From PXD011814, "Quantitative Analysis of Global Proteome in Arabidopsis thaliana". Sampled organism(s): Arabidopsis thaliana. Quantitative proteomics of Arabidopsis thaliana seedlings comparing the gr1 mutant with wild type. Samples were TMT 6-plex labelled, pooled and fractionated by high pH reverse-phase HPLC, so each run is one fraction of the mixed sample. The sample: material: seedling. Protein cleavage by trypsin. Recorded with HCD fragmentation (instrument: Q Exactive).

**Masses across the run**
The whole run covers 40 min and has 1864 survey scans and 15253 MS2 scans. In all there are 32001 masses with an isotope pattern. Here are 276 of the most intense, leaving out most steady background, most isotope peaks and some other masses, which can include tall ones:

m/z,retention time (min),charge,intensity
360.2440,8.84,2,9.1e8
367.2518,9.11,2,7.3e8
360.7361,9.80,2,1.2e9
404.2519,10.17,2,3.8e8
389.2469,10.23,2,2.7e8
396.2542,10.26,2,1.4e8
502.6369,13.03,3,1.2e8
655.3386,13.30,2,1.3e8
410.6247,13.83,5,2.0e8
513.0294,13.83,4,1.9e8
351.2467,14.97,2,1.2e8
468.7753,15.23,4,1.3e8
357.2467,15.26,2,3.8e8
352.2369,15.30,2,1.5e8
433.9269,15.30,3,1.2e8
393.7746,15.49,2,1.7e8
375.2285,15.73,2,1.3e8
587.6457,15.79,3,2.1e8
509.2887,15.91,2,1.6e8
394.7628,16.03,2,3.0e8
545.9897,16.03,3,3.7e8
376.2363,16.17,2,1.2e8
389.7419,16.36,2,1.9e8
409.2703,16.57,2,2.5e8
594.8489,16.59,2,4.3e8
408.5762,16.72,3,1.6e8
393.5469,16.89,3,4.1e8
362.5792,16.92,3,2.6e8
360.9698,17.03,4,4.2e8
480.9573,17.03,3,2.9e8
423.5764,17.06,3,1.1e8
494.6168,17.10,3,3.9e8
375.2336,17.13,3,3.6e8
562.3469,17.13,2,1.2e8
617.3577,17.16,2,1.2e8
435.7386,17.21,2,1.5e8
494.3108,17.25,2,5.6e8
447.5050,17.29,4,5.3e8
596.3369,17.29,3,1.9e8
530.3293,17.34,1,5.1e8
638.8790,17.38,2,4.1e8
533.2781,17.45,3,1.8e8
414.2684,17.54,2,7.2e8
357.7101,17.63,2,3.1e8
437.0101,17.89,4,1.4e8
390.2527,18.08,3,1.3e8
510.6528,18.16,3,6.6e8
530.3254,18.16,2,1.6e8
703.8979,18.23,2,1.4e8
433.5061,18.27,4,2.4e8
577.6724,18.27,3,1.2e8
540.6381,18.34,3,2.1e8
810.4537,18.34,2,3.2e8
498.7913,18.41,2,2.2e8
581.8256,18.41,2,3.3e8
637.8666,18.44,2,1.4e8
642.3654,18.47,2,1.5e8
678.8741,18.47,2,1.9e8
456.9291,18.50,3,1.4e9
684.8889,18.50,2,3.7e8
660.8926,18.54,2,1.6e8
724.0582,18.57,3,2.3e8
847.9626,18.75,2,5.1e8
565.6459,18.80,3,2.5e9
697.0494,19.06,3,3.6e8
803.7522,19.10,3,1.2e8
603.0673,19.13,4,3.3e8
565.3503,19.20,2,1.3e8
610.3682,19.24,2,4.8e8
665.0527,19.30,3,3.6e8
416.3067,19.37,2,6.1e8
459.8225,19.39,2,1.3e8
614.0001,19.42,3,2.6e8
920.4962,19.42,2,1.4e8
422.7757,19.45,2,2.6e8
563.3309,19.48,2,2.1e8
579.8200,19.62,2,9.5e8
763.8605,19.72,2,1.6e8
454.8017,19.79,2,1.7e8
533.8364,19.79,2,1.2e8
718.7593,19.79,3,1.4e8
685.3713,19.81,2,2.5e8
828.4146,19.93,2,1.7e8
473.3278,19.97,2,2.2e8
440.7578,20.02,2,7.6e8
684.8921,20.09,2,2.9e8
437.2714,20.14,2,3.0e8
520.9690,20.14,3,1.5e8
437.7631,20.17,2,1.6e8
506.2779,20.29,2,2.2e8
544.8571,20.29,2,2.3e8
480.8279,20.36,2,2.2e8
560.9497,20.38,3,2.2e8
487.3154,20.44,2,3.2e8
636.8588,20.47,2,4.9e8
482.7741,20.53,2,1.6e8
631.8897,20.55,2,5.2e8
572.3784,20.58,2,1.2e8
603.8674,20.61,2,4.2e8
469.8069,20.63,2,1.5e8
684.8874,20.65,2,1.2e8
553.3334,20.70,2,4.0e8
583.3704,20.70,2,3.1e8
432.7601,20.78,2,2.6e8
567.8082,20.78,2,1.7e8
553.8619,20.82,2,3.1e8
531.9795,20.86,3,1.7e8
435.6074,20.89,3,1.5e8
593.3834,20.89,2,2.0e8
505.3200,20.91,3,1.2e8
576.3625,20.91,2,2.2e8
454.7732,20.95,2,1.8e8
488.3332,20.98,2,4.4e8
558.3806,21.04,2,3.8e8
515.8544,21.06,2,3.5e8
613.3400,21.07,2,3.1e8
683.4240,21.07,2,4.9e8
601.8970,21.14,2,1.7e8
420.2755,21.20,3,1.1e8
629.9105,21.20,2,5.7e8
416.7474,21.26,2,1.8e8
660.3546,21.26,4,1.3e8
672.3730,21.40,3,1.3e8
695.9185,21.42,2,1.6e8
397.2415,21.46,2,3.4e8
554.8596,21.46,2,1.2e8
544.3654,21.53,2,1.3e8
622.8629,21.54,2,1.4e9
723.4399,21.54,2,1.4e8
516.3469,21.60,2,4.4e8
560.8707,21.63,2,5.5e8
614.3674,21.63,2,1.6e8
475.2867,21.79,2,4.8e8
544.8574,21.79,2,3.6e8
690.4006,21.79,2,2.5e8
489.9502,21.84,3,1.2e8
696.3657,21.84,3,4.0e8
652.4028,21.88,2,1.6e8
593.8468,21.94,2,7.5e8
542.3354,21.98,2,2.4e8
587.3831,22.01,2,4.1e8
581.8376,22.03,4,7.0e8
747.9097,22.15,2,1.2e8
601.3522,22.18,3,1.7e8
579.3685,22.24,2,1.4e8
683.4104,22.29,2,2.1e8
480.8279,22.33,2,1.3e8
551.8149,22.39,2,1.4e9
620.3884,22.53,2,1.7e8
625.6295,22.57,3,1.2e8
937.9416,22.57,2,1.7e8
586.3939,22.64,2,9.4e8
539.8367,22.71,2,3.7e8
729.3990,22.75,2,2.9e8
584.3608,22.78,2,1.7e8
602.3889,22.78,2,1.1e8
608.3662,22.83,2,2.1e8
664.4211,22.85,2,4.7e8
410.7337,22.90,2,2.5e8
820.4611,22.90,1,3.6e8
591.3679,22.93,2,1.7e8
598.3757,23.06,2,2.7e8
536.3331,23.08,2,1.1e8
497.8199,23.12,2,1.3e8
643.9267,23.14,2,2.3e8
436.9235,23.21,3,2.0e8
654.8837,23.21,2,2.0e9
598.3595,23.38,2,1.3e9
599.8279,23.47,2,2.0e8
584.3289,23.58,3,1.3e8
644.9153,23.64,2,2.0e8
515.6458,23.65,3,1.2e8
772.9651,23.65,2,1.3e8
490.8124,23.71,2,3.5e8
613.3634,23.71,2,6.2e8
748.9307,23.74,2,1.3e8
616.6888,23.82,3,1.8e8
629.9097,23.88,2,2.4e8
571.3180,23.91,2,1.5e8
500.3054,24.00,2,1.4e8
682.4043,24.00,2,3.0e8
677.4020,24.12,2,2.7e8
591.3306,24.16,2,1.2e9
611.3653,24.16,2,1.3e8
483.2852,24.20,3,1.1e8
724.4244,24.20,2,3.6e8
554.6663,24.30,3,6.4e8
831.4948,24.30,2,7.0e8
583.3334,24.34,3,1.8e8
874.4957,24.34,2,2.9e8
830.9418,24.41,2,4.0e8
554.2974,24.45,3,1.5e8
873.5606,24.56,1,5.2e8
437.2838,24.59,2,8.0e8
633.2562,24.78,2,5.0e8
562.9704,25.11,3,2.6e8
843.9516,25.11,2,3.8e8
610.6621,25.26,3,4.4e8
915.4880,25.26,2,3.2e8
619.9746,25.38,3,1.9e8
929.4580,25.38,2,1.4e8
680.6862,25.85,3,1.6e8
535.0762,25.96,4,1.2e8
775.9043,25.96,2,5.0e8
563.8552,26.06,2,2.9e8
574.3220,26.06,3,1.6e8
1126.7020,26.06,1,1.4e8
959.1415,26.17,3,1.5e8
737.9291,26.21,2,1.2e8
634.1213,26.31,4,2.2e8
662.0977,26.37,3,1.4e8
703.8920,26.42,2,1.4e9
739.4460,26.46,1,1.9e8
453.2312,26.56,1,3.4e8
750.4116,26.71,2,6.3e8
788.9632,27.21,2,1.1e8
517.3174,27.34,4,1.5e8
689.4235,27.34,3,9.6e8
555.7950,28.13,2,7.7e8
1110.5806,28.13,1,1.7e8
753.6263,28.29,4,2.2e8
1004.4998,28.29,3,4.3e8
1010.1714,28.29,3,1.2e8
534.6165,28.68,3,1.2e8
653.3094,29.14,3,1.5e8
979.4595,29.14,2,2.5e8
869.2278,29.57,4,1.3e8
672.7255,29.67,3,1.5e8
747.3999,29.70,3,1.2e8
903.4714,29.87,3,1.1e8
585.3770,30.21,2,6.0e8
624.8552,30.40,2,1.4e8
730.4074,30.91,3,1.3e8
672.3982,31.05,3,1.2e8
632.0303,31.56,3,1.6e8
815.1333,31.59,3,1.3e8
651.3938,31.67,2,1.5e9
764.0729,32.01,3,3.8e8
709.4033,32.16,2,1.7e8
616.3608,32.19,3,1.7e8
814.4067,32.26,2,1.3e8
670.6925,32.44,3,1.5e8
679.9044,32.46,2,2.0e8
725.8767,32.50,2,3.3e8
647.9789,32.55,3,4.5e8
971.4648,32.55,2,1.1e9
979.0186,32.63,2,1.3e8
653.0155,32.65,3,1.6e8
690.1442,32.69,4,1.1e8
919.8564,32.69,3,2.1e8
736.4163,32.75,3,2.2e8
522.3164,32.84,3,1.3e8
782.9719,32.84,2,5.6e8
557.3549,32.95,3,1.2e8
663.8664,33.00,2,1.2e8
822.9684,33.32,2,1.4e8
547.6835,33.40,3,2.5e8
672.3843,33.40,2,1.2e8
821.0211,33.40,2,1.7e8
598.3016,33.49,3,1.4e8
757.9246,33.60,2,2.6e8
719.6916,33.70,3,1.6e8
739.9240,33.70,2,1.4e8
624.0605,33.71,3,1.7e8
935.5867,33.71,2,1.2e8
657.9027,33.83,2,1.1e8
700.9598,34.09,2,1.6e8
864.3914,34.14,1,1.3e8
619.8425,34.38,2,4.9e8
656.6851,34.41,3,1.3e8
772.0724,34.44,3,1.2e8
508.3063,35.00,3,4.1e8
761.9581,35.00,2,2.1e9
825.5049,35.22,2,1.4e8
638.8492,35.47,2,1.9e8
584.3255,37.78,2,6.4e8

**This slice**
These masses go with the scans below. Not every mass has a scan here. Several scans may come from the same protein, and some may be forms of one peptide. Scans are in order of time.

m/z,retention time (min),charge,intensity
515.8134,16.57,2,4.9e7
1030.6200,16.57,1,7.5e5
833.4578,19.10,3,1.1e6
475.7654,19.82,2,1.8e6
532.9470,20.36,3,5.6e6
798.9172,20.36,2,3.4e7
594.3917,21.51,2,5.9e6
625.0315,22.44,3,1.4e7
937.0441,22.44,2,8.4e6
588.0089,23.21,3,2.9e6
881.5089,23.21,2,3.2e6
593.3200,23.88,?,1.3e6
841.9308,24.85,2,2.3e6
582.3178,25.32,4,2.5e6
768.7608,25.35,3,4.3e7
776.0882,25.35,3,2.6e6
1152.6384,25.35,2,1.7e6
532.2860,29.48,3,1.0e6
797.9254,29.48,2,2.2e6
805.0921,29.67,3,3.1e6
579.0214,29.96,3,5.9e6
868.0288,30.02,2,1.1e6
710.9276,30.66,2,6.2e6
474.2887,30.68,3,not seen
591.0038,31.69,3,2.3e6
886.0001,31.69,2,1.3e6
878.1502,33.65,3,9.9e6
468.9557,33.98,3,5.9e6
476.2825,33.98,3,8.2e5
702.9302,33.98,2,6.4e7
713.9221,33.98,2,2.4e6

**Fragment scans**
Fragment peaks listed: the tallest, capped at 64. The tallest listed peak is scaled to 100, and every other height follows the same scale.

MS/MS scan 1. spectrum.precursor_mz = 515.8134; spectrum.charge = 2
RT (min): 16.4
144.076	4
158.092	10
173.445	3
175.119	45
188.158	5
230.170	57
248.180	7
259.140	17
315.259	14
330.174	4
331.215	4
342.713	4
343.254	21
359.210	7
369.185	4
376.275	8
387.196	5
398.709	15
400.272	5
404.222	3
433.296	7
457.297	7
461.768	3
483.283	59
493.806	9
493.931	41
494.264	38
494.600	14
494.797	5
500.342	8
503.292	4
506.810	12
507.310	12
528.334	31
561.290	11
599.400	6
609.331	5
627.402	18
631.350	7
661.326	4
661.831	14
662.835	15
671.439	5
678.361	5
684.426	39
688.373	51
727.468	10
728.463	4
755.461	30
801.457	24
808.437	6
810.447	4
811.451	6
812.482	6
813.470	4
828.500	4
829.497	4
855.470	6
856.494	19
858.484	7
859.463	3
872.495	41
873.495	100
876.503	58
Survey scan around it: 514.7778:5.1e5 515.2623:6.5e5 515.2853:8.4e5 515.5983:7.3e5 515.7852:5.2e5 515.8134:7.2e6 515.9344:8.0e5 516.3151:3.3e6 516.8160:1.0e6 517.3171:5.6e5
Peak identities: 230.170 intact tag; 688.373 y8; 175.119 y1; 684.426 b6; 528.334 b4; 755.461 b7; 343.254 b1; 627.402 b5; 259.140 y2-NH3; 315.259 a1; 507.310 precursor-H2O 2+ M+1; 506.810 precursor-H2O 2+; 727.468 a7; 158.092 y1-NH3; 500.342 a4; 457.297 b3; 631.350 y7; 387.196 y4-NH3; 400.272 b2; 330.174 y3-NH3; 503.292 y5; 404.222 y4
What it could be:
1. (+229.16)-LGGAVGATR, very high
Source protein: Electron transfer flavoprotein subunit alpha, mitochondrial (ETFA, Q9C6I6)

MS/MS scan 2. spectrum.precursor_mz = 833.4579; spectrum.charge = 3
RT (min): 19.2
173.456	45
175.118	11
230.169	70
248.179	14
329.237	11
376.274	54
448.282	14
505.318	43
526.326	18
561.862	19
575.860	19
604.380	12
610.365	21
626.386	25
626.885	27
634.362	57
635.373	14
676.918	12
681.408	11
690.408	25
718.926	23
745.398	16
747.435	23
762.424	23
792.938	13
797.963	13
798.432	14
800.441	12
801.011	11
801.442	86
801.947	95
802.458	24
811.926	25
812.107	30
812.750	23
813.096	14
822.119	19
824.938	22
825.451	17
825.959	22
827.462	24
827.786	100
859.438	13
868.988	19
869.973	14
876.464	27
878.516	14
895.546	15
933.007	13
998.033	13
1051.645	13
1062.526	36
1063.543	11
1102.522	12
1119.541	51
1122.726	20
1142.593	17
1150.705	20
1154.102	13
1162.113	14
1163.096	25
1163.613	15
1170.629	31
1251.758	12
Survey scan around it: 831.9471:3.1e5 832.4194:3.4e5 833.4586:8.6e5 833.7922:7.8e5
Peak identities: 827.786 precursor-NH3 3+; 230.169 intact tag; 634.362 y3; 376.274 y1; 1119.541 y8; 505.318 y2; 1062.526 y7; 876.464 y5; 626.885 b10 2+ M+1; 690.408 b11 2+; 626.386 b10 2+; 827.462 precursor-H2O 3+; 762.424 y4; 718.926 b12 2+; 747.435 b13 2+; 1150.705 b9; 868.988 b15 2+; 575.860 b9 2+; 526.326 b8 2+; 745.398 y4-NH3; 895.546 b6; 878.516 b6-NH3; 448.282 b6 2+; 933.007 b16 2+; 1051.645 b8; 859.438 y5-NH3; 1102.522 y8-NH3; 1251.758 b10; 681.408 b11-H2O 2+; 329.237 b1
What it could be:
1. (+229.16)-VIRPAEVGVTQGGENQEEK(+229.16), very high
Source protein: GrpE protein homolog 2, mitochondrial (Mge2, Q8LB47)

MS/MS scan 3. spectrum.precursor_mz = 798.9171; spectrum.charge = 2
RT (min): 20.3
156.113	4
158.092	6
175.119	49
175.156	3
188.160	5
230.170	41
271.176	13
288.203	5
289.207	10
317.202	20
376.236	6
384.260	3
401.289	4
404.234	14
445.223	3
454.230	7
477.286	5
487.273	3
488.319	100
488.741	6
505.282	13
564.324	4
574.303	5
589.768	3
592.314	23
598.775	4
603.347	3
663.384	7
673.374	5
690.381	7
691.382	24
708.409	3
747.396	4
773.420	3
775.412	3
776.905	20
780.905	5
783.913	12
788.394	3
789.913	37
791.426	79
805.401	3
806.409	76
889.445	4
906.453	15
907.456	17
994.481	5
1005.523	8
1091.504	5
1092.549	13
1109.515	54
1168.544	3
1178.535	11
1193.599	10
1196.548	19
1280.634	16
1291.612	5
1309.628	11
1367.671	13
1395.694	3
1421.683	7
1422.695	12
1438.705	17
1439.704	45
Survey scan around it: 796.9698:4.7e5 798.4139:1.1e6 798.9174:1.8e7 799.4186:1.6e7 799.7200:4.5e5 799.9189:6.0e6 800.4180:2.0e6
Peak identities: 488.319 y4; 791.426 y7; 806.409 b6; 1109.515 b9; 175.119 y1; 230.170 intact tag; 789.913 precursor-H2O 2+; 691.382 b5; 592.314 b4; 317.202 b1; 1196.548 b10; 907.456 b7; 1280.634 y12; 906.453 y8; 404.234 b2; 271.176 y2-NH3; 1092.549 y10; 505.282 b3; 1178.535 b10-H2O; 1309.628 b11; 1193.599 y11; 289.207 a1; 1005.523 y9; 690.381 y6; 663.384 a5; 376.236 a2; 158.092 y1-NH3; 574.303 b4-H2O; 477.286 a3; 1091.504 b9-H2O; 994.481 b8; 288.203 y2; 1291.612 b11-H2O; 673.374 b5-H2O; 401.289 y3; 889.445 b7-H2O; 603.347 y5; 773.420 y7-H2O; 788.394 b6-H2O; 384.260 y3-NH3; 487.273 b3-H2O
What it could be:
1. (+229.16)-SSTSVDTSDSLLR, very high
Source protein: hypothetical protein (AT9943_LOCUS21057, A0A7G2FHN1)

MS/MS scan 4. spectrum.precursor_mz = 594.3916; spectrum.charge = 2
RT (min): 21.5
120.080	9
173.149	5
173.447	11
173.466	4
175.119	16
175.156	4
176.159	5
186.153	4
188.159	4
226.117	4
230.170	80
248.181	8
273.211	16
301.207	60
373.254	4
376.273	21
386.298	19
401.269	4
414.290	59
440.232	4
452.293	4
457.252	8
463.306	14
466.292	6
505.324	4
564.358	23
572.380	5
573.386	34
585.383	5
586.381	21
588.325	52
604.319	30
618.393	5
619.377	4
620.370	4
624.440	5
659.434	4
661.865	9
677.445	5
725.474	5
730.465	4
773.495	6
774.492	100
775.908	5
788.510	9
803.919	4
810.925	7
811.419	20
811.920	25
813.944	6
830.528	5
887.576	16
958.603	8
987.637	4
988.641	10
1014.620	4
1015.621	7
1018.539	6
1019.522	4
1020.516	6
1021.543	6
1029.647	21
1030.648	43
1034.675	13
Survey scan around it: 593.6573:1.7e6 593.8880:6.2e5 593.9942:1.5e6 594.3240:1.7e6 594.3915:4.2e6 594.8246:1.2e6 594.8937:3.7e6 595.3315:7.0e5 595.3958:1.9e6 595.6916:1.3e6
Peak identities: 774.492 y5; 230.170 intact tag; 301.207 b1; 414.290 b2; 564.358 y3; 376.273 y1; 386.298 a2; 887.576 y6; 273.211 a1; 463.306 y2; 677.445 y4; 725.474 b5; 585.383 precursor-H2O 2+; 659.434 y4-H2O
What it could be:
1. (+229.16)-ALPITSK(+229.16), very high
Source protein: MA3 DOMAIN-CONTAINING TRANSLATION REGULATORY FACTOR 3 (MRF3, Q8W4Q4)

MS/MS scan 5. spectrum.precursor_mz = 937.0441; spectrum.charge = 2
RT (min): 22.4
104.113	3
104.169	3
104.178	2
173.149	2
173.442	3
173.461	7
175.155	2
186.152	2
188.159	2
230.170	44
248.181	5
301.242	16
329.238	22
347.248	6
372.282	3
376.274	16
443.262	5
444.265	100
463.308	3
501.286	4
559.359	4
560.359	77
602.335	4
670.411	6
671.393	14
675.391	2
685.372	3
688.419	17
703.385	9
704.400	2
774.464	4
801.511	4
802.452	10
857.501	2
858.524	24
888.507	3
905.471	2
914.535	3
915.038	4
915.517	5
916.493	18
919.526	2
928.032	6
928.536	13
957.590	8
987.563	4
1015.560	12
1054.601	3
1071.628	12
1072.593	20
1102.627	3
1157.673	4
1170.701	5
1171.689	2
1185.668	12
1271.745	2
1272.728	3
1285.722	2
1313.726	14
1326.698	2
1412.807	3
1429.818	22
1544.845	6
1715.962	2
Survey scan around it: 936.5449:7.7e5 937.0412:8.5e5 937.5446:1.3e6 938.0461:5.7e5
Peak identities: 444.265 b2; 560.359 y3; 230.170 intact tag; 858.524 y6; 1429.818 y12; 329.238 b1; 1072.593 b9; 916.493 b7; 688.419 y4; 376.274 y1; 301.242 a1; 1313.726 b11; 671.393 y4-NH3; 928.536 precursor-NH3 2+; 1185.668 b10; 1071.628 y8; 1015.560 b8; 802.452 b6; 703.385 b5; 957.590 y7; 928.032 precursor-H2O 2+; 670.411 y4-H2O; 1544.845 y13; 1170.701 y9; 801.511 y5; 987.563 a8; 1157.673 a10; 602.335 b4; 501.286 b3; 463.308 y2; 1412.807 y12-NH3; 1054.601 y8-NH3; 685.372 b5-H2O; 1285.722 a11; 1271.745 y10; 675.391 a5
What it could be:
1. (+229.16)-VN(+0.98)GTTVNVGIQPSK(+229.16), very high
Source protein: Large ribosomal subunit protein uL24z (RPL26A, P51414)

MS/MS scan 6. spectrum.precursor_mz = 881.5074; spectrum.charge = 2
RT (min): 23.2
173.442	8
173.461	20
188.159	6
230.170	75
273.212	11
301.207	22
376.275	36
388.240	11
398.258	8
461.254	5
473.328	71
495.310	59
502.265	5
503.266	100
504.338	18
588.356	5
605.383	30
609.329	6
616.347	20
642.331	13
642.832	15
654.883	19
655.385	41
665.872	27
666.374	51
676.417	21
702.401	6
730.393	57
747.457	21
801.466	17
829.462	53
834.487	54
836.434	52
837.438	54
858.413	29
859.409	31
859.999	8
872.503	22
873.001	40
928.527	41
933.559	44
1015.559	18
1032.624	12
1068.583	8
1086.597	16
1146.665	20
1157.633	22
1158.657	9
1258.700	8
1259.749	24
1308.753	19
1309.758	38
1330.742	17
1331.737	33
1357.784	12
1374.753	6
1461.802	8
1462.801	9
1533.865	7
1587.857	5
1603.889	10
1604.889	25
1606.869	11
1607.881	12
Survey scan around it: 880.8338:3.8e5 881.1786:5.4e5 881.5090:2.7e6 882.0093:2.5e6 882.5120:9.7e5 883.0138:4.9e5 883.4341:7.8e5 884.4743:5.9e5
Peak identities: 503.266 b3; 230.170 intact tag; 730.393 b5; 834.487 y6; 829.462 b6; 933.559 y7; 928.527 b7; 873.001 precursor-NH3 2+; 376.275 y1; 605.383 y3; 1259.749 y10; 301.207 b1; 872.503 precursor-H2O 2+; 1157.633 b10; 676.417 y4; 747.457 y5; 616.347 b4; 1146.665 y9; 1015.559 b8; 504.338 y2; 801.466 a6; 1086.597 b9; 1032.624 y8; 388.240 b2; 273.212 a1; 1462.801 y12 M+1; 1068.583 b9-H2O; 1461.802 y12; 702.401 a5; 588.356 y3-NH3
What it could be:
1. (+229.16)-ASDINVVSAATQK(+229.16), very high
Source protein: K(+) efflux antiporter 3, chloroplastic (KEA3, Q9M0Z3)

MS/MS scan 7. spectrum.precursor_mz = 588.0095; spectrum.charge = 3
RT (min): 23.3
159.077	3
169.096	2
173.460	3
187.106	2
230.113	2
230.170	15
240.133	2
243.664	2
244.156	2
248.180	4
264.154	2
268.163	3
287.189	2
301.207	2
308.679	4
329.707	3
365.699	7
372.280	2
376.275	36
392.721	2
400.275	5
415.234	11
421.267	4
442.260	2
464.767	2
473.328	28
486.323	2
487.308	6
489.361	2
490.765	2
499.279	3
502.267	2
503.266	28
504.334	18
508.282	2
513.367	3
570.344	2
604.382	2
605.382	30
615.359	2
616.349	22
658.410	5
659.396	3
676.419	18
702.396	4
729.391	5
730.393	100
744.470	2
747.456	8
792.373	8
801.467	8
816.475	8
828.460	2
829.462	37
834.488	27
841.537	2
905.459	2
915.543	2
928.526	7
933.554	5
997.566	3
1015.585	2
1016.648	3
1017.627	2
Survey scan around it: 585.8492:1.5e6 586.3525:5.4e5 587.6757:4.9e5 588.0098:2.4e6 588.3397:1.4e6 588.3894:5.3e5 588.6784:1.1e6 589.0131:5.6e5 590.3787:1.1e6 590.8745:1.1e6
Same neutral mass as scan 6, in a different charge state and at about the same time. Recurring here: scan 6's b7, y1, y2, y3, y4, y5, y6 and y7.
Peak identities: 730.393 b5; 829.462 b6; 376.275 y1; 605.382 y3; 503.266 b3; 834.488 y6; 616.349 b4; 504.334 y2; 676.419 y4; 230.170 intact tag; 747.456 y5; 801.467 a6; 816.475 y6-H2O; 928.526 b7; 487.308 y2-NH3; 933.554 y7; 658.410 y4-H2O; 702.396 a5; 329.707 y4-H2O 2+; 159.077 SA internal; 659.396 y4-NH3; 230.113 TQ internal; 169.096 VS-H2O internal; 915.543 y7-H2O; 486.323 y2-H2O; 244.156 y2-NH3 2+; 301.207 b1; 187.106 VS internal
What it could be:
1. (+229.16)-ASDINVVSAATQK(+229.16), very high
Source protein: K(+) efflux antiporter 3, chloroplastic (KEA3, Q9M0Z3)

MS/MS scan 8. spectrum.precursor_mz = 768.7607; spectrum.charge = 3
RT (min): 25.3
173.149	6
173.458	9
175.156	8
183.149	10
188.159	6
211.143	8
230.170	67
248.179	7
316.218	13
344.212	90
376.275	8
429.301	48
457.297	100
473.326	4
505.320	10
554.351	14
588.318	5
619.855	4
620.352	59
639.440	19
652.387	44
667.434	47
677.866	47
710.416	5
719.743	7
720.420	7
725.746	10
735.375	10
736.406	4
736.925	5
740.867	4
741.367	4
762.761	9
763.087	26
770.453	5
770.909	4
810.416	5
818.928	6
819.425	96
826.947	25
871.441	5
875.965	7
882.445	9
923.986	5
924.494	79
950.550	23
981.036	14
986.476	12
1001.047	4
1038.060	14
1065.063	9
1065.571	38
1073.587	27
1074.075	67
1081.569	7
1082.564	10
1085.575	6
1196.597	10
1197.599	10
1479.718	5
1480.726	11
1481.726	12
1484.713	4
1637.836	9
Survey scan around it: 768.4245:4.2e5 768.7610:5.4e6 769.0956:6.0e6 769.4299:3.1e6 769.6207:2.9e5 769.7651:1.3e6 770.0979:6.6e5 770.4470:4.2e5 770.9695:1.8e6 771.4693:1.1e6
Peak identities: 457.297 b2; 819.425 y10 2+; 344.212 b1; 924.494 y12 2+; 230.170 intact tag; 620.352 y6 2+; 429.301 a2; 667.434 b4; 677.866 y7 2+; 652.387 y3; 1065.571 b8; 763.087 precursor-NH3 3+; 826.947 b11 2+; 950.550 b7; 639.440 a4; 554.351 b3; 981.036 y13 2+; 316.218 a1; 735.375 y8 2+; 183.149 LP-CO internal; 505.320 y2; 762.761 precursor-H2O 3+; 1637.836 y10; 882.445 y5; 211.143 LP internal; 875.965 y11 2+; 871.441 PADDK(+229.16)D internal; 810.416 y10-H2O 2+; 588.318 DDK(+229.16) internal
What it could be:
1. (+229.16)-NLPIPADDK(+229.16)DDFK(+229.16)E, very high
Source protein: Sodium/pyruvate cotransporter BASS2, chloroplastic (BASS2, Q1EBV7)

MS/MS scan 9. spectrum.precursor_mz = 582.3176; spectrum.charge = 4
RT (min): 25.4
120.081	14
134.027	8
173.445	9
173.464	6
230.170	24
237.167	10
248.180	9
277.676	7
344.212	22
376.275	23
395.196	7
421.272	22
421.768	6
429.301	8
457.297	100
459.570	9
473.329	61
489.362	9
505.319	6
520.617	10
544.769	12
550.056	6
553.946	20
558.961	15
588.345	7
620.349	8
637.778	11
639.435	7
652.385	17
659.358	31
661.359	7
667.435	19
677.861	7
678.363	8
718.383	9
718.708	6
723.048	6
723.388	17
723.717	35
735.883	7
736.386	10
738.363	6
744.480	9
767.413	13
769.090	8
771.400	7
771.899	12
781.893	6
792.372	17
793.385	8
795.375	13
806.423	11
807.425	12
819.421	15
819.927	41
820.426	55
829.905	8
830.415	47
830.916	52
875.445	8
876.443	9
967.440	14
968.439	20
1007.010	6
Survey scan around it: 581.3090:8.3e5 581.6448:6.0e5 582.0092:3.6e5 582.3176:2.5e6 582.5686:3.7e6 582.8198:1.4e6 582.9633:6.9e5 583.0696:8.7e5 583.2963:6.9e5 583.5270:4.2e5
Compared with scan 8, the neutral mass is about 21.98 Da heavier. Recurring here: that scan's b1, b2, b4, y2, y3, y6 2+ and y7 2+. Shifted by that mass, divided by the ion's charge: that scan's y10 2+ to 830.415.
Peak identities: 457.297 b2; 830.916 y10 2+ M+1; 830.415 y10 2+; 230.170 intact tag; 344.212 b1; 553.946 y10 3+; 667.435 b4; 652.385 y3; 120.081 imm F; 767.413 y4; 429.301 a2; 620.349 y6 2+; 678.363 y7 2+ M+1; 639.435 a4; 677.861 y7 2+; 505.319 y2; 781.893 y9 2+
What it could be:
1. (+229.16)-NLPIPADDK(+229.16)DDFK(+229.16)E, carrying a sodium ion in place of a proton (+21.982 Da) at an undetermined site, high
Source protein: Sodium/pyruvate cotransporter BASS2, chloroplastic (BASS2, Q1EBV7)

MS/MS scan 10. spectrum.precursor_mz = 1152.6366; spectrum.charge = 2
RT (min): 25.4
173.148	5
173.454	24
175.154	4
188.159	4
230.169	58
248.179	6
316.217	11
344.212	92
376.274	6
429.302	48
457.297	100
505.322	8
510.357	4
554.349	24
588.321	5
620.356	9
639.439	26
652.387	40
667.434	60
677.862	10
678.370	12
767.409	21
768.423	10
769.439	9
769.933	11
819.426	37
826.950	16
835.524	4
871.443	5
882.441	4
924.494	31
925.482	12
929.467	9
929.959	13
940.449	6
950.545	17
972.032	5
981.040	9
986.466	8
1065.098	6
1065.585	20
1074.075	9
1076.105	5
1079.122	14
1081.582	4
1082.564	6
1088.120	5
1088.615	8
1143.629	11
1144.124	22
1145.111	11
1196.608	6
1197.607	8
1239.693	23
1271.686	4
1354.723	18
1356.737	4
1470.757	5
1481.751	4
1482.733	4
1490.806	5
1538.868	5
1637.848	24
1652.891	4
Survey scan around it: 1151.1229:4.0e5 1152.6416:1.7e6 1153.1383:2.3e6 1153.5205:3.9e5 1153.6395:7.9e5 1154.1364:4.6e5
The same neutral mass as scan 8, at another charge and at about the same time. The peaks in common include scan 8's y2, y3, y5, y7 2+, y10, y10 2+, y12 2+ and y13 2+.
Peak identities: 457.297 b2; 344.212 b1; 667.434 b4; 230.169 intact tag; 429.302 a2; 652.387 y3; 819.426 y10 2+; 924.494 y12 2+; 639.439 a4; 1637.848 y10; 554.349 b3; 1239.693 y6; 1144.124 precursor-NH3 2+; 767.409 y4; 1065.585 b8; 1354.723 y7; 950.545 b7; 826.950 b11 2+; 1079.122 b13 2+; 316.217 a1; 1143.629 precursor-H2O 2+; 677.862 y7 2+; 769.439 b10 2+; 981.040 y13 2+; 620.356 DFK(+229.16) internal; 505.322 y2; 972.032 y13-H2O 2+; 588.321 DDK(+229.16) internal; 835.524 b6; 1652.891 b11; 882.441 y5
What it could be:
1. (+229.16)-NLPIPADDK(+229.16)DDFK(+229.16)E, very high
Source protein: Sodium/pyruvate cotransporter BASS2, chloroplastic (BASS2, Q1EBV7)

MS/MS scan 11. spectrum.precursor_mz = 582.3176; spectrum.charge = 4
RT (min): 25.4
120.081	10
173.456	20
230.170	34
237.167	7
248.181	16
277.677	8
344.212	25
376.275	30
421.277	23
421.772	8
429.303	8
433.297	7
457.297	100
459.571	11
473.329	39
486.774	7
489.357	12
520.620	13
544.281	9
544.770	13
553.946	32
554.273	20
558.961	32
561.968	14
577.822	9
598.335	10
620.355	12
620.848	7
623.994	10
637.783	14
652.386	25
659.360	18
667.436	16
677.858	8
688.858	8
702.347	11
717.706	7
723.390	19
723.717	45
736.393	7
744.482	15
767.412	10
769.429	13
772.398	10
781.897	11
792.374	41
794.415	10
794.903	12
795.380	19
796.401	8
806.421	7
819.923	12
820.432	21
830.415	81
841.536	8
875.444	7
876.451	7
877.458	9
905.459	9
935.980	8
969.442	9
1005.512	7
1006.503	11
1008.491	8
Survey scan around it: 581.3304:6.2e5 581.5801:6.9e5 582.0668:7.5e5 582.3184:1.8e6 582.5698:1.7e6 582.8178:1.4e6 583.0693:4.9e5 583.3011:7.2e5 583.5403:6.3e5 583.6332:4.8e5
Same precursor as scan 9 and at about the same time. A modification may sit on another residue here, which would move the fragments between the two sites. Recurring here: that scan's b1, b2, b4, y3, y9 2+, y10 2+ and y10 3+.
Peak identities: 457.297 b2; 830.415 y10 2+; 230.170 intact tag; 553.946 y10 3+; 344.212 b1; 652.386 y3; 659.360 ADDK(+229.16) internal; 667.436 b4; 769.429 b10 2+; 459.571 y7 3+; 781.897 y9 2+; 120.081 imm F; 623.994 y12 3+; 577.822 precursor-H2O 4+; 688.858 y7 2+; 429.303 a2
What it could be:
1. (+229.16)-NLPIPADDK(+229.16)DDFK(+229.16)E plus a sodium ion in place of a proton (+21.982 Da), site not determined, high
Source protein: Sodium/pyruvate cotransporter BASS2, chloroplastic (BASS2, Q1EBV7)

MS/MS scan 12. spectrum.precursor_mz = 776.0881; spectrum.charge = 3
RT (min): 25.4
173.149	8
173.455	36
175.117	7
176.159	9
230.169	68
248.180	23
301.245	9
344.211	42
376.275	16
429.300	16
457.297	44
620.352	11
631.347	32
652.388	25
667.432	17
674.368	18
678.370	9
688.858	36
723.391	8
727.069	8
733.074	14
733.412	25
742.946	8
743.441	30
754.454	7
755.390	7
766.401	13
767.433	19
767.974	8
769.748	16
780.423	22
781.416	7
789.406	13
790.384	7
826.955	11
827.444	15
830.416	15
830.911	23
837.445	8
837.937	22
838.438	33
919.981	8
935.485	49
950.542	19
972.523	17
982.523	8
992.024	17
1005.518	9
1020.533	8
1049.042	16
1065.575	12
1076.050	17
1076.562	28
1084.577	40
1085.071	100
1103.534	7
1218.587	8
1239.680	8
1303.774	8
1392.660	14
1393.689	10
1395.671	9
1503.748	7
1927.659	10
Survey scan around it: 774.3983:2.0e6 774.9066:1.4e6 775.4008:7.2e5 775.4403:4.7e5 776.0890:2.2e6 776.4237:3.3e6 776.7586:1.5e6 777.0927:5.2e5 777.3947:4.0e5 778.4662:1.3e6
Same neutral mass as scan 9, in a different charge state and at about the same time. A modification may sit on another residue here, which would move the fragments between the two sites. The peaks in common include that scan's b1, b2, b4, y3 and y10 2+.
Peak identities: 230.169 intact tag; 935.485 y12 2+; 457.297 b2; 344.211 b1; 688.858 y7 2+; 838.438 b11 2+ M+1; 631.347 y6 2+; 652.388 y3; 830.911 y10 2+ M+1; 837.937 b11 2+; 950.542 b7; 992.024 y13 2+; 667.432 b4; 429.300 a2; 830.416 y10 2+; 789.406 y4; 1065.575 b8
What it could be:
1. (+229.16)-NLPIPADDK(+229.16)DDFK(+229.16)E with a sodium ion in place of a proton (+21.982 Da); the site is not settled, high
Source protein: Sodium/pyruvate cotransporter BASS2, chloroplastic (BASS2, Q1EBV7)

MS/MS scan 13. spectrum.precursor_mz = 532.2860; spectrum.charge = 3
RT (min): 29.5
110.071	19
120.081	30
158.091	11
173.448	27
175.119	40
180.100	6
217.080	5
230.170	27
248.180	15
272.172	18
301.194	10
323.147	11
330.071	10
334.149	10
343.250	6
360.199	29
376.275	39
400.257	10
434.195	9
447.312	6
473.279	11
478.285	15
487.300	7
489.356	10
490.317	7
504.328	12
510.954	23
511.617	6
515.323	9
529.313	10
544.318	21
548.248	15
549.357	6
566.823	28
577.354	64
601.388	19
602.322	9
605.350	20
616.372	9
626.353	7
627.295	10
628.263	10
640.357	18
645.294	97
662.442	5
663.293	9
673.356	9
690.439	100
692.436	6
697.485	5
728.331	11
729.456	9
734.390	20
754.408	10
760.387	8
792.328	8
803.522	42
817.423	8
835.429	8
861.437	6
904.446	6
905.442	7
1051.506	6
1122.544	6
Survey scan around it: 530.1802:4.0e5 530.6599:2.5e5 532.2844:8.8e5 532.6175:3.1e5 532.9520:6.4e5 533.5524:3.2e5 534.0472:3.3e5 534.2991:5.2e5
Peak identities: 690.439 b4; 645.294 y6; 577.354 b3; 803.522 b5; 175.119 y1; 120.081 imm F; 230.170 intact tag; 510.954 precursor-CH4SO 3+; 478.285 b2; 548.248 y5; 728.331 y7-CH4SO; 158.091 y1-NH3; 323.147 y6 2+; 473.279 VLLM(+15.99) internal; 628.263 y6-NH3; 434.195 y4; 792.328 y7; 549.357 a3; 662.442 a4
What it could be:
1. (+229.16)-FTVLLM(+15.99)PNGSDR, very high
Source protein: ERBB-3 BINDING PROTEIN 1 (EBP1, Q96327)

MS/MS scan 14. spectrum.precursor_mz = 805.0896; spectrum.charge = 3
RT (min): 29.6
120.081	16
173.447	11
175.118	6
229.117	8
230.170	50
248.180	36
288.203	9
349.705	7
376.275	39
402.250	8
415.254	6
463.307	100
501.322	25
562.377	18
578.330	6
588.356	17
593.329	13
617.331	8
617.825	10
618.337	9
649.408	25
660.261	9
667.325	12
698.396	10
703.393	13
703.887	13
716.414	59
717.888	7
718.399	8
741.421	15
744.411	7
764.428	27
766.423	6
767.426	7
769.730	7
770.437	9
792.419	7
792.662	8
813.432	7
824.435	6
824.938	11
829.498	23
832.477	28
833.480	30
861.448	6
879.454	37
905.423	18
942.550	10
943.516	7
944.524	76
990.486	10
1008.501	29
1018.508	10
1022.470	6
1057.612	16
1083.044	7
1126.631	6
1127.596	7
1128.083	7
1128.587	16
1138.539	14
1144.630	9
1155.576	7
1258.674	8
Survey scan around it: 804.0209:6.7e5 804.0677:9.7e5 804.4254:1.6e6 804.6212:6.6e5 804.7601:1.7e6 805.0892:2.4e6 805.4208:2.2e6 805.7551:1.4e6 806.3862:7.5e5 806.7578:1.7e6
Peak identities: 463.307 y2; 944.524 b7; 716.414 b5; 230.170 intact tag; 376.275 y1; 879.454 y6; 1008.501 y7; 764.428 y5; 649.408 y4; 501.322 b3; 829.498 b6; 562.377 y3; 588.356 b4; 1057.612 b8; 120.081 imm F; 1138.539 y8-NH3; 698.396 b5-H2O; 990.486 y7-H2O; 1144.630 b9; 402.250 b2; 1258.674 b10; 229.117 ID internal; 1127.596 b9-NH3; 1155.576 y8; 1126.631 b9-H2O; 861.448 y6-H2O
What it could be:
1. (+229.16)-ATVSQIDLSNFEDDSVSK(+229.16), very high
Source protein: Electron transfer flavoprotein subunit alpha, mitochondrial (ETFA, Q9C6I6)

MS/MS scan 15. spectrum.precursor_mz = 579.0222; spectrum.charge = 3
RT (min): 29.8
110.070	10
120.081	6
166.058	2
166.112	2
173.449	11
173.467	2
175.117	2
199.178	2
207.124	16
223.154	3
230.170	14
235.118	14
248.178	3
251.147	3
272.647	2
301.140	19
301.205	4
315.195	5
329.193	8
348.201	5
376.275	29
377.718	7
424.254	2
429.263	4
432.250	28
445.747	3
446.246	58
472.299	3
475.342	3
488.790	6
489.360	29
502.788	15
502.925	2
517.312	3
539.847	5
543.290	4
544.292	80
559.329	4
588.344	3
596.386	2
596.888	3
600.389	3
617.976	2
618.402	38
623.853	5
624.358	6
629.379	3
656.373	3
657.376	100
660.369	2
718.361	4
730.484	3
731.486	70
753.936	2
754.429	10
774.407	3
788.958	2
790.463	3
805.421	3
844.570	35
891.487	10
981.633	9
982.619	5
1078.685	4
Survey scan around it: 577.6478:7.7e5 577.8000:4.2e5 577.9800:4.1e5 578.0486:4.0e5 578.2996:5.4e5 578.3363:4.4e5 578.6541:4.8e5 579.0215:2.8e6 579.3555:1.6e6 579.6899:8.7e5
Peak identities: 657.376 b4; 544.292 b3; 731.486 y4; 446.246 b6 2+; 618.402 y3; 844.570 y5; 376.275 y1; 489.360 y2; 207.124 PH-CO internal; 502.788 b7 2+; 230.170 intact tag; 235.118 PH internal; 110.070 imm H; 754.429 b5; 891.487 b6; 981.633 y6; 624.358 b9 2+ M+1; 539.847 y7 2+; 623.853 b9 2+; 348.201 LPH internal; 429.263 b2; 1078.685 y7; 301.205 b1; 559.329 b8 2+; 629.379 a4; 600.389 y3-H2O; 596.888 y8 2+ M+1; 596.386 y8 2+
What it could be:
1. (+229.16)-AQDLPHLLELK(+229.16), very high
Source protein: K(+) efflux antiporter 3, chloroplastic (KEA3, Q9M0Z3)

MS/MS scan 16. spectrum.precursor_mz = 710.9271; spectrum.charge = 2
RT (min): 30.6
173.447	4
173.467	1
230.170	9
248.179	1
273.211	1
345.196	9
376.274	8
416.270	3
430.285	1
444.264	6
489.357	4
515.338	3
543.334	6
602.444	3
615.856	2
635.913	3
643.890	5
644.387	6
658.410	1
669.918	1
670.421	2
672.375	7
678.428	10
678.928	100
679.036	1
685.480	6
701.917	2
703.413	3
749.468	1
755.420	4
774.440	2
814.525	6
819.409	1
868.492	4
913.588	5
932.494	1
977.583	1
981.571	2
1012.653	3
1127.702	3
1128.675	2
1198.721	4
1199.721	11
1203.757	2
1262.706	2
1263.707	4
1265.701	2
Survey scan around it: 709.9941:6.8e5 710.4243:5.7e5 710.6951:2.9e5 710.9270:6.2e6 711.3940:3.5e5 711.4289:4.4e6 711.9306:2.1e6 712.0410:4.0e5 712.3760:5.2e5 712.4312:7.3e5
Peak identities: 678.928 precursor-CH4SO 2+; 230.170 intact tag; 345.196 b1; 376.274 y1; 672.375 b4; 444.264 b2; 543.334 b3; 685.480 y4-CH4SO; 814.525 y5-CH4SO; 913.588 y6-CH4SO; 489.357 y2; 868.492 b6-CH4SO; 416.270 a2; 515.338 a3; 1012.653 y7-CH4SO; 602.444 y3; 701.917 precursor-H2O 2+; 977.583 y6; 932.494 b6; 749.468 y4; 819.409 b5
What it could be:
1. (+229.16)-DVVEM(+15.99)LLK(+229.16), very high
Source protein: V-type proton ATPase subunit G1 (VHA-G1, O82628)

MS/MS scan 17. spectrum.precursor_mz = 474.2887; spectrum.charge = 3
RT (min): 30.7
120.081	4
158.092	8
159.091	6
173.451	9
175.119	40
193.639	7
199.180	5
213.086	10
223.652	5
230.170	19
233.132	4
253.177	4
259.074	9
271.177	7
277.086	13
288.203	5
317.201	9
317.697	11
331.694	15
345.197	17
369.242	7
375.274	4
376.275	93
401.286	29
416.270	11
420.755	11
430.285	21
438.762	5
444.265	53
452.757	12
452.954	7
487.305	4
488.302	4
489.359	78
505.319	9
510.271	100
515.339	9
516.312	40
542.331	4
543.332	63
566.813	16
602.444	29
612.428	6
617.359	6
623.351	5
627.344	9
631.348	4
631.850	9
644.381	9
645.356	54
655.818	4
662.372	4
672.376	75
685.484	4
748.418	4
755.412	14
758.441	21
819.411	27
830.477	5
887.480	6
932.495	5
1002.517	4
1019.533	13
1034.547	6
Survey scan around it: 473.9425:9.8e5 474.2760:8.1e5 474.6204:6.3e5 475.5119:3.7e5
Same neutral mass as scan 16, at another charge and at about the same time. The peaks in common include scan 16's b2, b3, b4, b5, b6, y1, y2 and y3.
Peak identities: 376.275 y1; 489.359 y2; 672.376 b4; 543.332 b3; 444.265 b2; 602.444 y3; 819.411 b5; 230.170 intact tag; 345.197 b1; 755.412 b5-CH4SO; 277.086 EM(+15.99) internal; 416.270 a2; 317.201 a1; 515.339 a3; 644.381 a4; 259.074 EM(+15.99)-H2O internal; 452.954 precursor-CH4SO 3+; 932.495 b6; 685.484 y4-CH4SO
What it could be:
1. (+229.16)-DVVEM(+15.99)LLK(+229.16), very high
Source protein: V-type proton ATPase subunit G1 (VHA-G1, O82628)
Probable second peptide in the scan: (+229.16)-RFELEDLLR/3 at m/z 473.94, with 175.119 y1; 288.203 y2; 401.286 y3; 516.312 y4; 645.356 y5; 758.441 y6; 887.480 y7; 1019.533 b6; 1034.547 y8

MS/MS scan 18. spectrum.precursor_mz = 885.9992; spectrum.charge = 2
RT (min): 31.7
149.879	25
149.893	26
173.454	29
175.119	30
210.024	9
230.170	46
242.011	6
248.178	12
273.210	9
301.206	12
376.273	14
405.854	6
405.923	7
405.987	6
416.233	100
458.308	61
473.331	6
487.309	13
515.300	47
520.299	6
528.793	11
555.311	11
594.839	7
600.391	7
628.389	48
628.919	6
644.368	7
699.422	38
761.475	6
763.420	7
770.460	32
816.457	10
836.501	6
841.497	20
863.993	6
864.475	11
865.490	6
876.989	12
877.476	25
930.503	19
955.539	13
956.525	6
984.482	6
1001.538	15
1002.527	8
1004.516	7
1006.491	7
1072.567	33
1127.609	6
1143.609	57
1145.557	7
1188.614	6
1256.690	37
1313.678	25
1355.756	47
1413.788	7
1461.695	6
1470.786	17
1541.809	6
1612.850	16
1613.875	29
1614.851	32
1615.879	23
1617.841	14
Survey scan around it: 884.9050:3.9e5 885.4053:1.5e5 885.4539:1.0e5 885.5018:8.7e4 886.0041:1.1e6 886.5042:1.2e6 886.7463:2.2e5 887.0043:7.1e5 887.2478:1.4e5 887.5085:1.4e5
Peak identities: 416.233 b2; 458.308 y4; 1143.609 y12; 628.389 b4; 515.300 b3; 1355.756 y14; 230.170 intact tag; 699.422 b5; 1256.690 y13; 1072.567 y11; 770.460 b6; 175.119 y1; 877.476 precursor-NH3 2+; 1313.678 b12; 841.497 b7; 930.503 y9; 1470.786 y15; 1001.538 y10; 955.539 b8; 487.309 a3; 876.989 precursor-H2O 2+; 301.206 b1; 816.457 y8; 273.210 a1; 600.391 a4; 644.368 y6; 1127.609 b10
What it could be:
1. (+229.16)-ADVIAAANTAADVALR, very high
Source protein: ERBB-3 BINDING PROTEIN 1 (EBP1, Q96327)

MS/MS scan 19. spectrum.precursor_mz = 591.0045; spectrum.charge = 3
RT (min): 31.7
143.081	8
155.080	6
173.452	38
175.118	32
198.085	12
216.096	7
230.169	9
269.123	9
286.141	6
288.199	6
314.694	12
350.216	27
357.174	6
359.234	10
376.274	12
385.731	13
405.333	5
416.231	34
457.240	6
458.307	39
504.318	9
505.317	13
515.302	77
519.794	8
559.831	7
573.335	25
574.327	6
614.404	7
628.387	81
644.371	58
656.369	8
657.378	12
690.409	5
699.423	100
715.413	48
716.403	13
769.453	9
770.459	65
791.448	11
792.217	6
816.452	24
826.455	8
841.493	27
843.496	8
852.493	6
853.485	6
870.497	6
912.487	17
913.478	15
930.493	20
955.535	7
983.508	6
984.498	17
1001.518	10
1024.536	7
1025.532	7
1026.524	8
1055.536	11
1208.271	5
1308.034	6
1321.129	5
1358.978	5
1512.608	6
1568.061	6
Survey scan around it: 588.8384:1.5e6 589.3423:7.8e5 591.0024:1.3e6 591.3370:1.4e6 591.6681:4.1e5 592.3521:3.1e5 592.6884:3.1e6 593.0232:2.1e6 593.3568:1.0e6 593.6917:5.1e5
Same neutral mass as scan 18, at another charge and at about the same time. Shared peaks include scan 18's b7, b8, y1, y4, y6, y8, y9 and y10.
Peak identities: 699.423 b5; 628.387 b4; 515.302 b3; 770.459 b6; 644.371 y6; 715.413 y7; 458.307 y4; 416.231 b2; 175.118 y1; 841.493 b7; 573.335 y5; 816.452 y8; 930.493 y9; 984.498 y10-NH3; 912.487 y9-H2O; 913.478 y9-NH3; 198.085 NT-H2O internal; 1055.536 y11-NH3; 1001.518 y10; 359.234 y3; 230.169 intact tag; 143.081 AA internal; 216.096 NT internal; 955.535 b8; 983.508 y10-H2O; 457.240 y9-NH3 2+; 357.174 AADV internal; 288.199 y2; 286.141 ADV internal
What it could be:
1. (+229.16)-ADVIAAANTAADVALR, very high
Source protein: ERBB-3 BINDING PROTEIN 1 (EBP1, Q96327)

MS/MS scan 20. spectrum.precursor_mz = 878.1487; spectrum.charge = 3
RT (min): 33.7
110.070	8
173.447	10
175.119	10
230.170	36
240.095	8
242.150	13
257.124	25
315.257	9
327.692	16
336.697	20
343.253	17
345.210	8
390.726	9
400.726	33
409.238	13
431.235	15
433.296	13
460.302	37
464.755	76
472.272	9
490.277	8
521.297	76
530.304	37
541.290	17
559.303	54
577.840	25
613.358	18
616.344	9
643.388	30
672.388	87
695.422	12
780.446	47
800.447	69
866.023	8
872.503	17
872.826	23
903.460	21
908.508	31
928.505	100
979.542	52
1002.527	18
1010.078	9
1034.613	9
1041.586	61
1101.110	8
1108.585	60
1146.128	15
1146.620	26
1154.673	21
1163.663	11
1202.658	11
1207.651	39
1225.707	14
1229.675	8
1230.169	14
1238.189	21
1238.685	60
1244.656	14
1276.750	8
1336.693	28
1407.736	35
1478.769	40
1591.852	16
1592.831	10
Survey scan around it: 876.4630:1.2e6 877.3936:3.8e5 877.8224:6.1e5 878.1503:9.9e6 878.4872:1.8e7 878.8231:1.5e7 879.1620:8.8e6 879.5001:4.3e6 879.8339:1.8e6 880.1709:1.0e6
Peak identities: 928.505 b7; 672.388 b5; 800.447 b6; 1041.586 b8; 1108.585 y10; 559.303 b4; 979.542 y9; 780.446 y7; 1478.769 y14; 1207.651 y11; 530.304 y5; 230.170 intact tag; 1407.736 y13; 908.508 y8; 643.388 y6; 1336.693 y12; 257.124 QQ internal; 1154.673 b9; 541.290 b4-H2O; 1591.852 y15; 431.235 y4; 1225.707 b10; 1230.169 b22 2+ M+1; 242.150 IQ internal; 175.119 y1; 390.726 y7 2+; 472.272 b3; 1229.675 b22 2+; 490.277 y9 2+; 110.070 imm H
What it could be:
1. (+229.16)-GQGSIQQLLAAEVEAQHIVNAAR, very high
Source protein: V-type proton ATPase subunit G1 (VHA-G1, O82628)

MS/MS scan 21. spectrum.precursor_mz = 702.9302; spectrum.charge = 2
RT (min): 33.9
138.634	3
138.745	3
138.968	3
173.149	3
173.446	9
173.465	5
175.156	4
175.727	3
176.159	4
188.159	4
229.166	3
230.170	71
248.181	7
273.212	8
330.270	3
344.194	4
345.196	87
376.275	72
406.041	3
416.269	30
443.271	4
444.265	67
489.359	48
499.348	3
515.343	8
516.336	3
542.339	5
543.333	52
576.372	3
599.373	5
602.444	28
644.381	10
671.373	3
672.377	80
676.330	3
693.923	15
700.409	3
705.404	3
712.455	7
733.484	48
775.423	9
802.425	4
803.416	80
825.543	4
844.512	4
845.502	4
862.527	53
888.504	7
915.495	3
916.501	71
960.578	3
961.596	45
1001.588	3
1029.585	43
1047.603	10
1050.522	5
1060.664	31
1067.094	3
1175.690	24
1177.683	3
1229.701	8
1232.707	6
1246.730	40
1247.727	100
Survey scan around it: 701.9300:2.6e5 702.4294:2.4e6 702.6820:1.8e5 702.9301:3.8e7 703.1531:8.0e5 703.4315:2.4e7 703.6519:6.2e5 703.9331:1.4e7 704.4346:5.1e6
Relative to scan 16, this peptide measures about 15.99 Da lighter. Recurring here: scan 16's b1, b2, b3, b4, y1, y2 and y3. Shifted by that mass: scan 16's b5 to 803.416, b6 to 916.501, y4 to 733.484, y6 to 961.596.
Peak identities: 345.196 b1; 672.377 b4; 803.416 b5; 376.275 y1; 916.501 b6; 230.170 intact tag; 444.265 b2; 862.527 y5; 543.333 b3; 489.359 y2; 733.484 y4; 961.596 y6; 1029.585 b7; 1060.664 y7; 416.269 a2; 602.444 y3; 693.923 precursor-H2O 2+; 644.381 a4; 775.423 a5; 515.343 a3; 888.504 a6; 844.512 y5-H2O; 845.502 y5-NH3; 1001.588 a7
What it could be:
1. (+229.16)-DVVEMLLK(+229.16), very high
Source protein: V-type proton ATPase subunit G1 (VHA-G1, O82628)

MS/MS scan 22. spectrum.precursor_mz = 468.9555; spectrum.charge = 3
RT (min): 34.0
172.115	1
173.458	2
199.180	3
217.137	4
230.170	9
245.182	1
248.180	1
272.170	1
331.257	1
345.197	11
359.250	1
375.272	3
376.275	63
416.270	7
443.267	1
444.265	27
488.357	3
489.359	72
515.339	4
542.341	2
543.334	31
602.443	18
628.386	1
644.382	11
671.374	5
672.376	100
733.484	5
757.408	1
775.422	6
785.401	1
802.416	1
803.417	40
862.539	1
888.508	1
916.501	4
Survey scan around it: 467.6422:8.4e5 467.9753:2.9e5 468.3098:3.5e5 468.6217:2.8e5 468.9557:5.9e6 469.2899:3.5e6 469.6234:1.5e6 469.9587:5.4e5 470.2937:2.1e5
The same neutral mass as scan 21, in a different charge state and at about the same time. Recurring here: scan 21's b3, b4, b5, b6, y1, y2, y3 and y4.
Peak identities: 672.376 b4; 489.359 y2; 376.275 y1; 803.417 b5; 543.334 b3; 444.265 b2; 602.443 y3; 345.197 b1; 644.382 a4; 230.170 intact tag; 416.270 a2; 775.422 a5; 733.484 y4; 916.501 b6; 515.339 a3; 245.182 y2 2+; 359.250 y1-NH3; 888.508 a6; 785.401 b5-H2O
What it could be:
1. (+229.16)-DVVEMLLK(+229.16), very high
Source protein: V-type proton ATPase subunit G1 (VHA-G1, O82628)

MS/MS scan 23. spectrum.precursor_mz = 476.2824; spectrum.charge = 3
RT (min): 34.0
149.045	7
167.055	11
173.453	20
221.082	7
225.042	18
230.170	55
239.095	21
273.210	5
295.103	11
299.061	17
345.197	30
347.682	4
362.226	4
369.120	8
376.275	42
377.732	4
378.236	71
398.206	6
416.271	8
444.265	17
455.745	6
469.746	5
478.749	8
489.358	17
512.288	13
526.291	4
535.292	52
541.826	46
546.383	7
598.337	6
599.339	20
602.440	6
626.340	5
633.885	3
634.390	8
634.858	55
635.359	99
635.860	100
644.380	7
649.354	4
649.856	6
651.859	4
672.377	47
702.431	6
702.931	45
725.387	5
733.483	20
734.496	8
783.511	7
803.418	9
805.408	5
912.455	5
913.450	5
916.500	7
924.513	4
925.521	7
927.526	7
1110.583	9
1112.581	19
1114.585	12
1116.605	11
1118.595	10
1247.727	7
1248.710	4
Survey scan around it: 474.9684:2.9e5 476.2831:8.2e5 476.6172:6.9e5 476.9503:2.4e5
Relative to scan 21, the neutral mass is about 21.98 Da heavier. The peaks in common include that scan's b1, b2, y1, y2, y3 and y4.
Peak identities: 230.170 intact tag; 541.826 y7 2+; 376.275 y1; 345.197 b1; 733.483 y4; 444.265 b2; 489.358 y2; 416.271 a2; 602.440 y3
What it could be:
1. (+229.16)-DVVEMLLK(+229.16) plus a sodium ion in place of a proton (+21.982 Da), site not determined, high
Source protein: V-type proton ATPase subunit G1 (VHA-G1, O82628)

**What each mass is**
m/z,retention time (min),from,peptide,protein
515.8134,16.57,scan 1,(+229.16)-LGGAVGATR,ETFA
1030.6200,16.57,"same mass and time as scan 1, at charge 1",(+229.16)-LGGAVGATR,ETFA
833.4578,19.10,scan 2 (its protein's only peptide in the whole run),(+229.16)-VIRPAEVGVTQGGENQEEK(+229.16),Mge2 (rests on one peptide)
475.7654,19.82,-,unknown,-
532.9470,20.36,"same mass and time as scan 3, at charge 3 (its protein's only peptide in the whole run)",(+229.16)-SSTSVDTSDSLLR,hypothetical protein (A0A7G2FHN1) (rests on one peptide)
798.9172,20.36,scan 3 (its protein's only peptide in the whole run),(+229.16)-SSTSVDTSDSLLR,hypothetical protein (A0A7G2FHN1) (rests on one peptide)
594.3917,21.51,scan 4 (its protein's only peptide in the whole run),(+229.16)-ALPITSK(+229.16),MRF3 (rests on one peptide)
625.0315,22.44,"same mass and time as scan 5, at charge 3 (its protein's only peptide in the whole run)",(+229.16)-VN(+0.98)GTTVNVGIQPSK(+229.16),RPL26A (rests on one peptide)
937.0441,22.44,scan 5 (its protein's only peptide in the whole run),(+229.16)-VN(+0.98)GTTVNVGIQPSK(+229.16),RPL26A (rests on one peptide)
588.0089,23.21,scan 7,(+229.16)-ASDINVVSAATQK(+229.16),KEA3
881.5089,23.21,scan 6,(+229.16)-ASDINVVSAATQK(+229.16),KEA3
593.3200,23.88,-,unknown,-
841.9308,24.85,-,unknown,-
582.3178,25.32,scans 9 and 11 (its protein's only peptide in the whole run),"(+229.16)-NLPIPADDK(+229.16)DDFK(+229.16)E, carrying a sodium ion in place of a proton (+21.982 Da) at an undetermined site",BASS2 (rests on one peptide)
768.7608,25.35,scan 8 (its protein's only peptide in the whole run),(+229.16)-NLPIPADDK(+229.16)DDFK(+229.16)E,BASS2 (rests on one peptide)
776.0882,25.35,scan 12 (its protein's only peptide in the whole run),"(+229.16)-NLPIPADDK(+229.16)DDFK(+229.16)E, carrying a sodium ion in place of a proton (+21.982 Da) at an undetermined site",BASS2 (rests on one peptide)
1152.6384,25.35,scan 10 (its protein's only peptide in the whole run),(+229.16)-NLPIPADDK(+229.16)DDFK(+229.16)E,BASS2 (rests on one peptide)
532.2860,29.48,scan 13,(+229.16)-FTVLLM(+15.99)PNGSDR,EBP1
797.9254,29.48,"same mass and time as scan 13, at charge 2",(+229.16)-FTVLLM(+15.99)PNGSDR,EBP1
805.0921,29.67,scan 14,(+229.16)-ATVSQIDLSNFEDDSVSK(+229.16),ETFA
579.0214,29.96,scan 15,(+229.16)-AQDLPHLLELK(+229.16),KEA3
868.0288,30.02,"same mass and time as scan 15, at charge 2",(+229.16)-AQDLPHLLELK(+229.16),KEA3
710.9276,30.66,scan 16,(+229.16)-DVVEM(+15.99)LLK(+229.16),VHA-G1
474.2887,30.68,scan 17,(+229.16)-DVVEM(+15.99)LLK(+229.16),VHA-G1
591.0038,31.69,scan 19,(+229.16)-ADVIAAANTAADVALR,EBP1
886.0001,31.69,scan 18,(+229.16)-ADVIAAANTAADVALR,EBP1
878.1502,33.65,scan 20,(+229.16)-GQGSIQQLLAAEVEAQHIVNAAR,VHA-G1
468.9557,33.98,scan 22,(+229.16)-DVVEMLLK(+229.16),VHA-G1
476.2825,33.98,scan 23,"(+229.16)-DVVEMLLK(+229.16) plus a sodium ion in place of a proton (+21.982 Da), site not determined",VHA-G1
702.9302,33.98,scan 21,(+229.16)-DVVEMLLK(+229.16),VHA-G1
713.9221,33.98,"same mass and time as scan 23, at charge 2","(+229.16)-DVVEMLLK(+229.16), carrying a sodium ion in place of a proton (+21.982 Da) at an undetermined site",VHA-G1

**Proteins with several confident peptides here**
- Scans 1 and 14: 2 peptides of Electron transfer flavoprotein subunit alpha, mitochondrial (ETFA, Q9C6I6). These scans cover residues 208-225 and 270-278 of its 363 residues.
- Scans 6, 7 and 15: 2 peptides of K(+) efflux antiporter 3, chloroplastic (KEA3, Q9M0Z3). These scans cover residues 630-640 and 708-720 of its 776 residues.
- Scans 13, 18 and 19: 2 peptides of ERBB-3 BINDING PROTEIN 1 (EBP1, Q96327). These scans cover residues 139-154 and 318-329 of its 392 residues.
- Scans 16, 17, 20, 21, 22 and 23: 2 peptides of V-type proton ATPase subunit G1 (VHA-G1, O82628). These scans cover residues 6-28 and 96-103 of its 110 residues.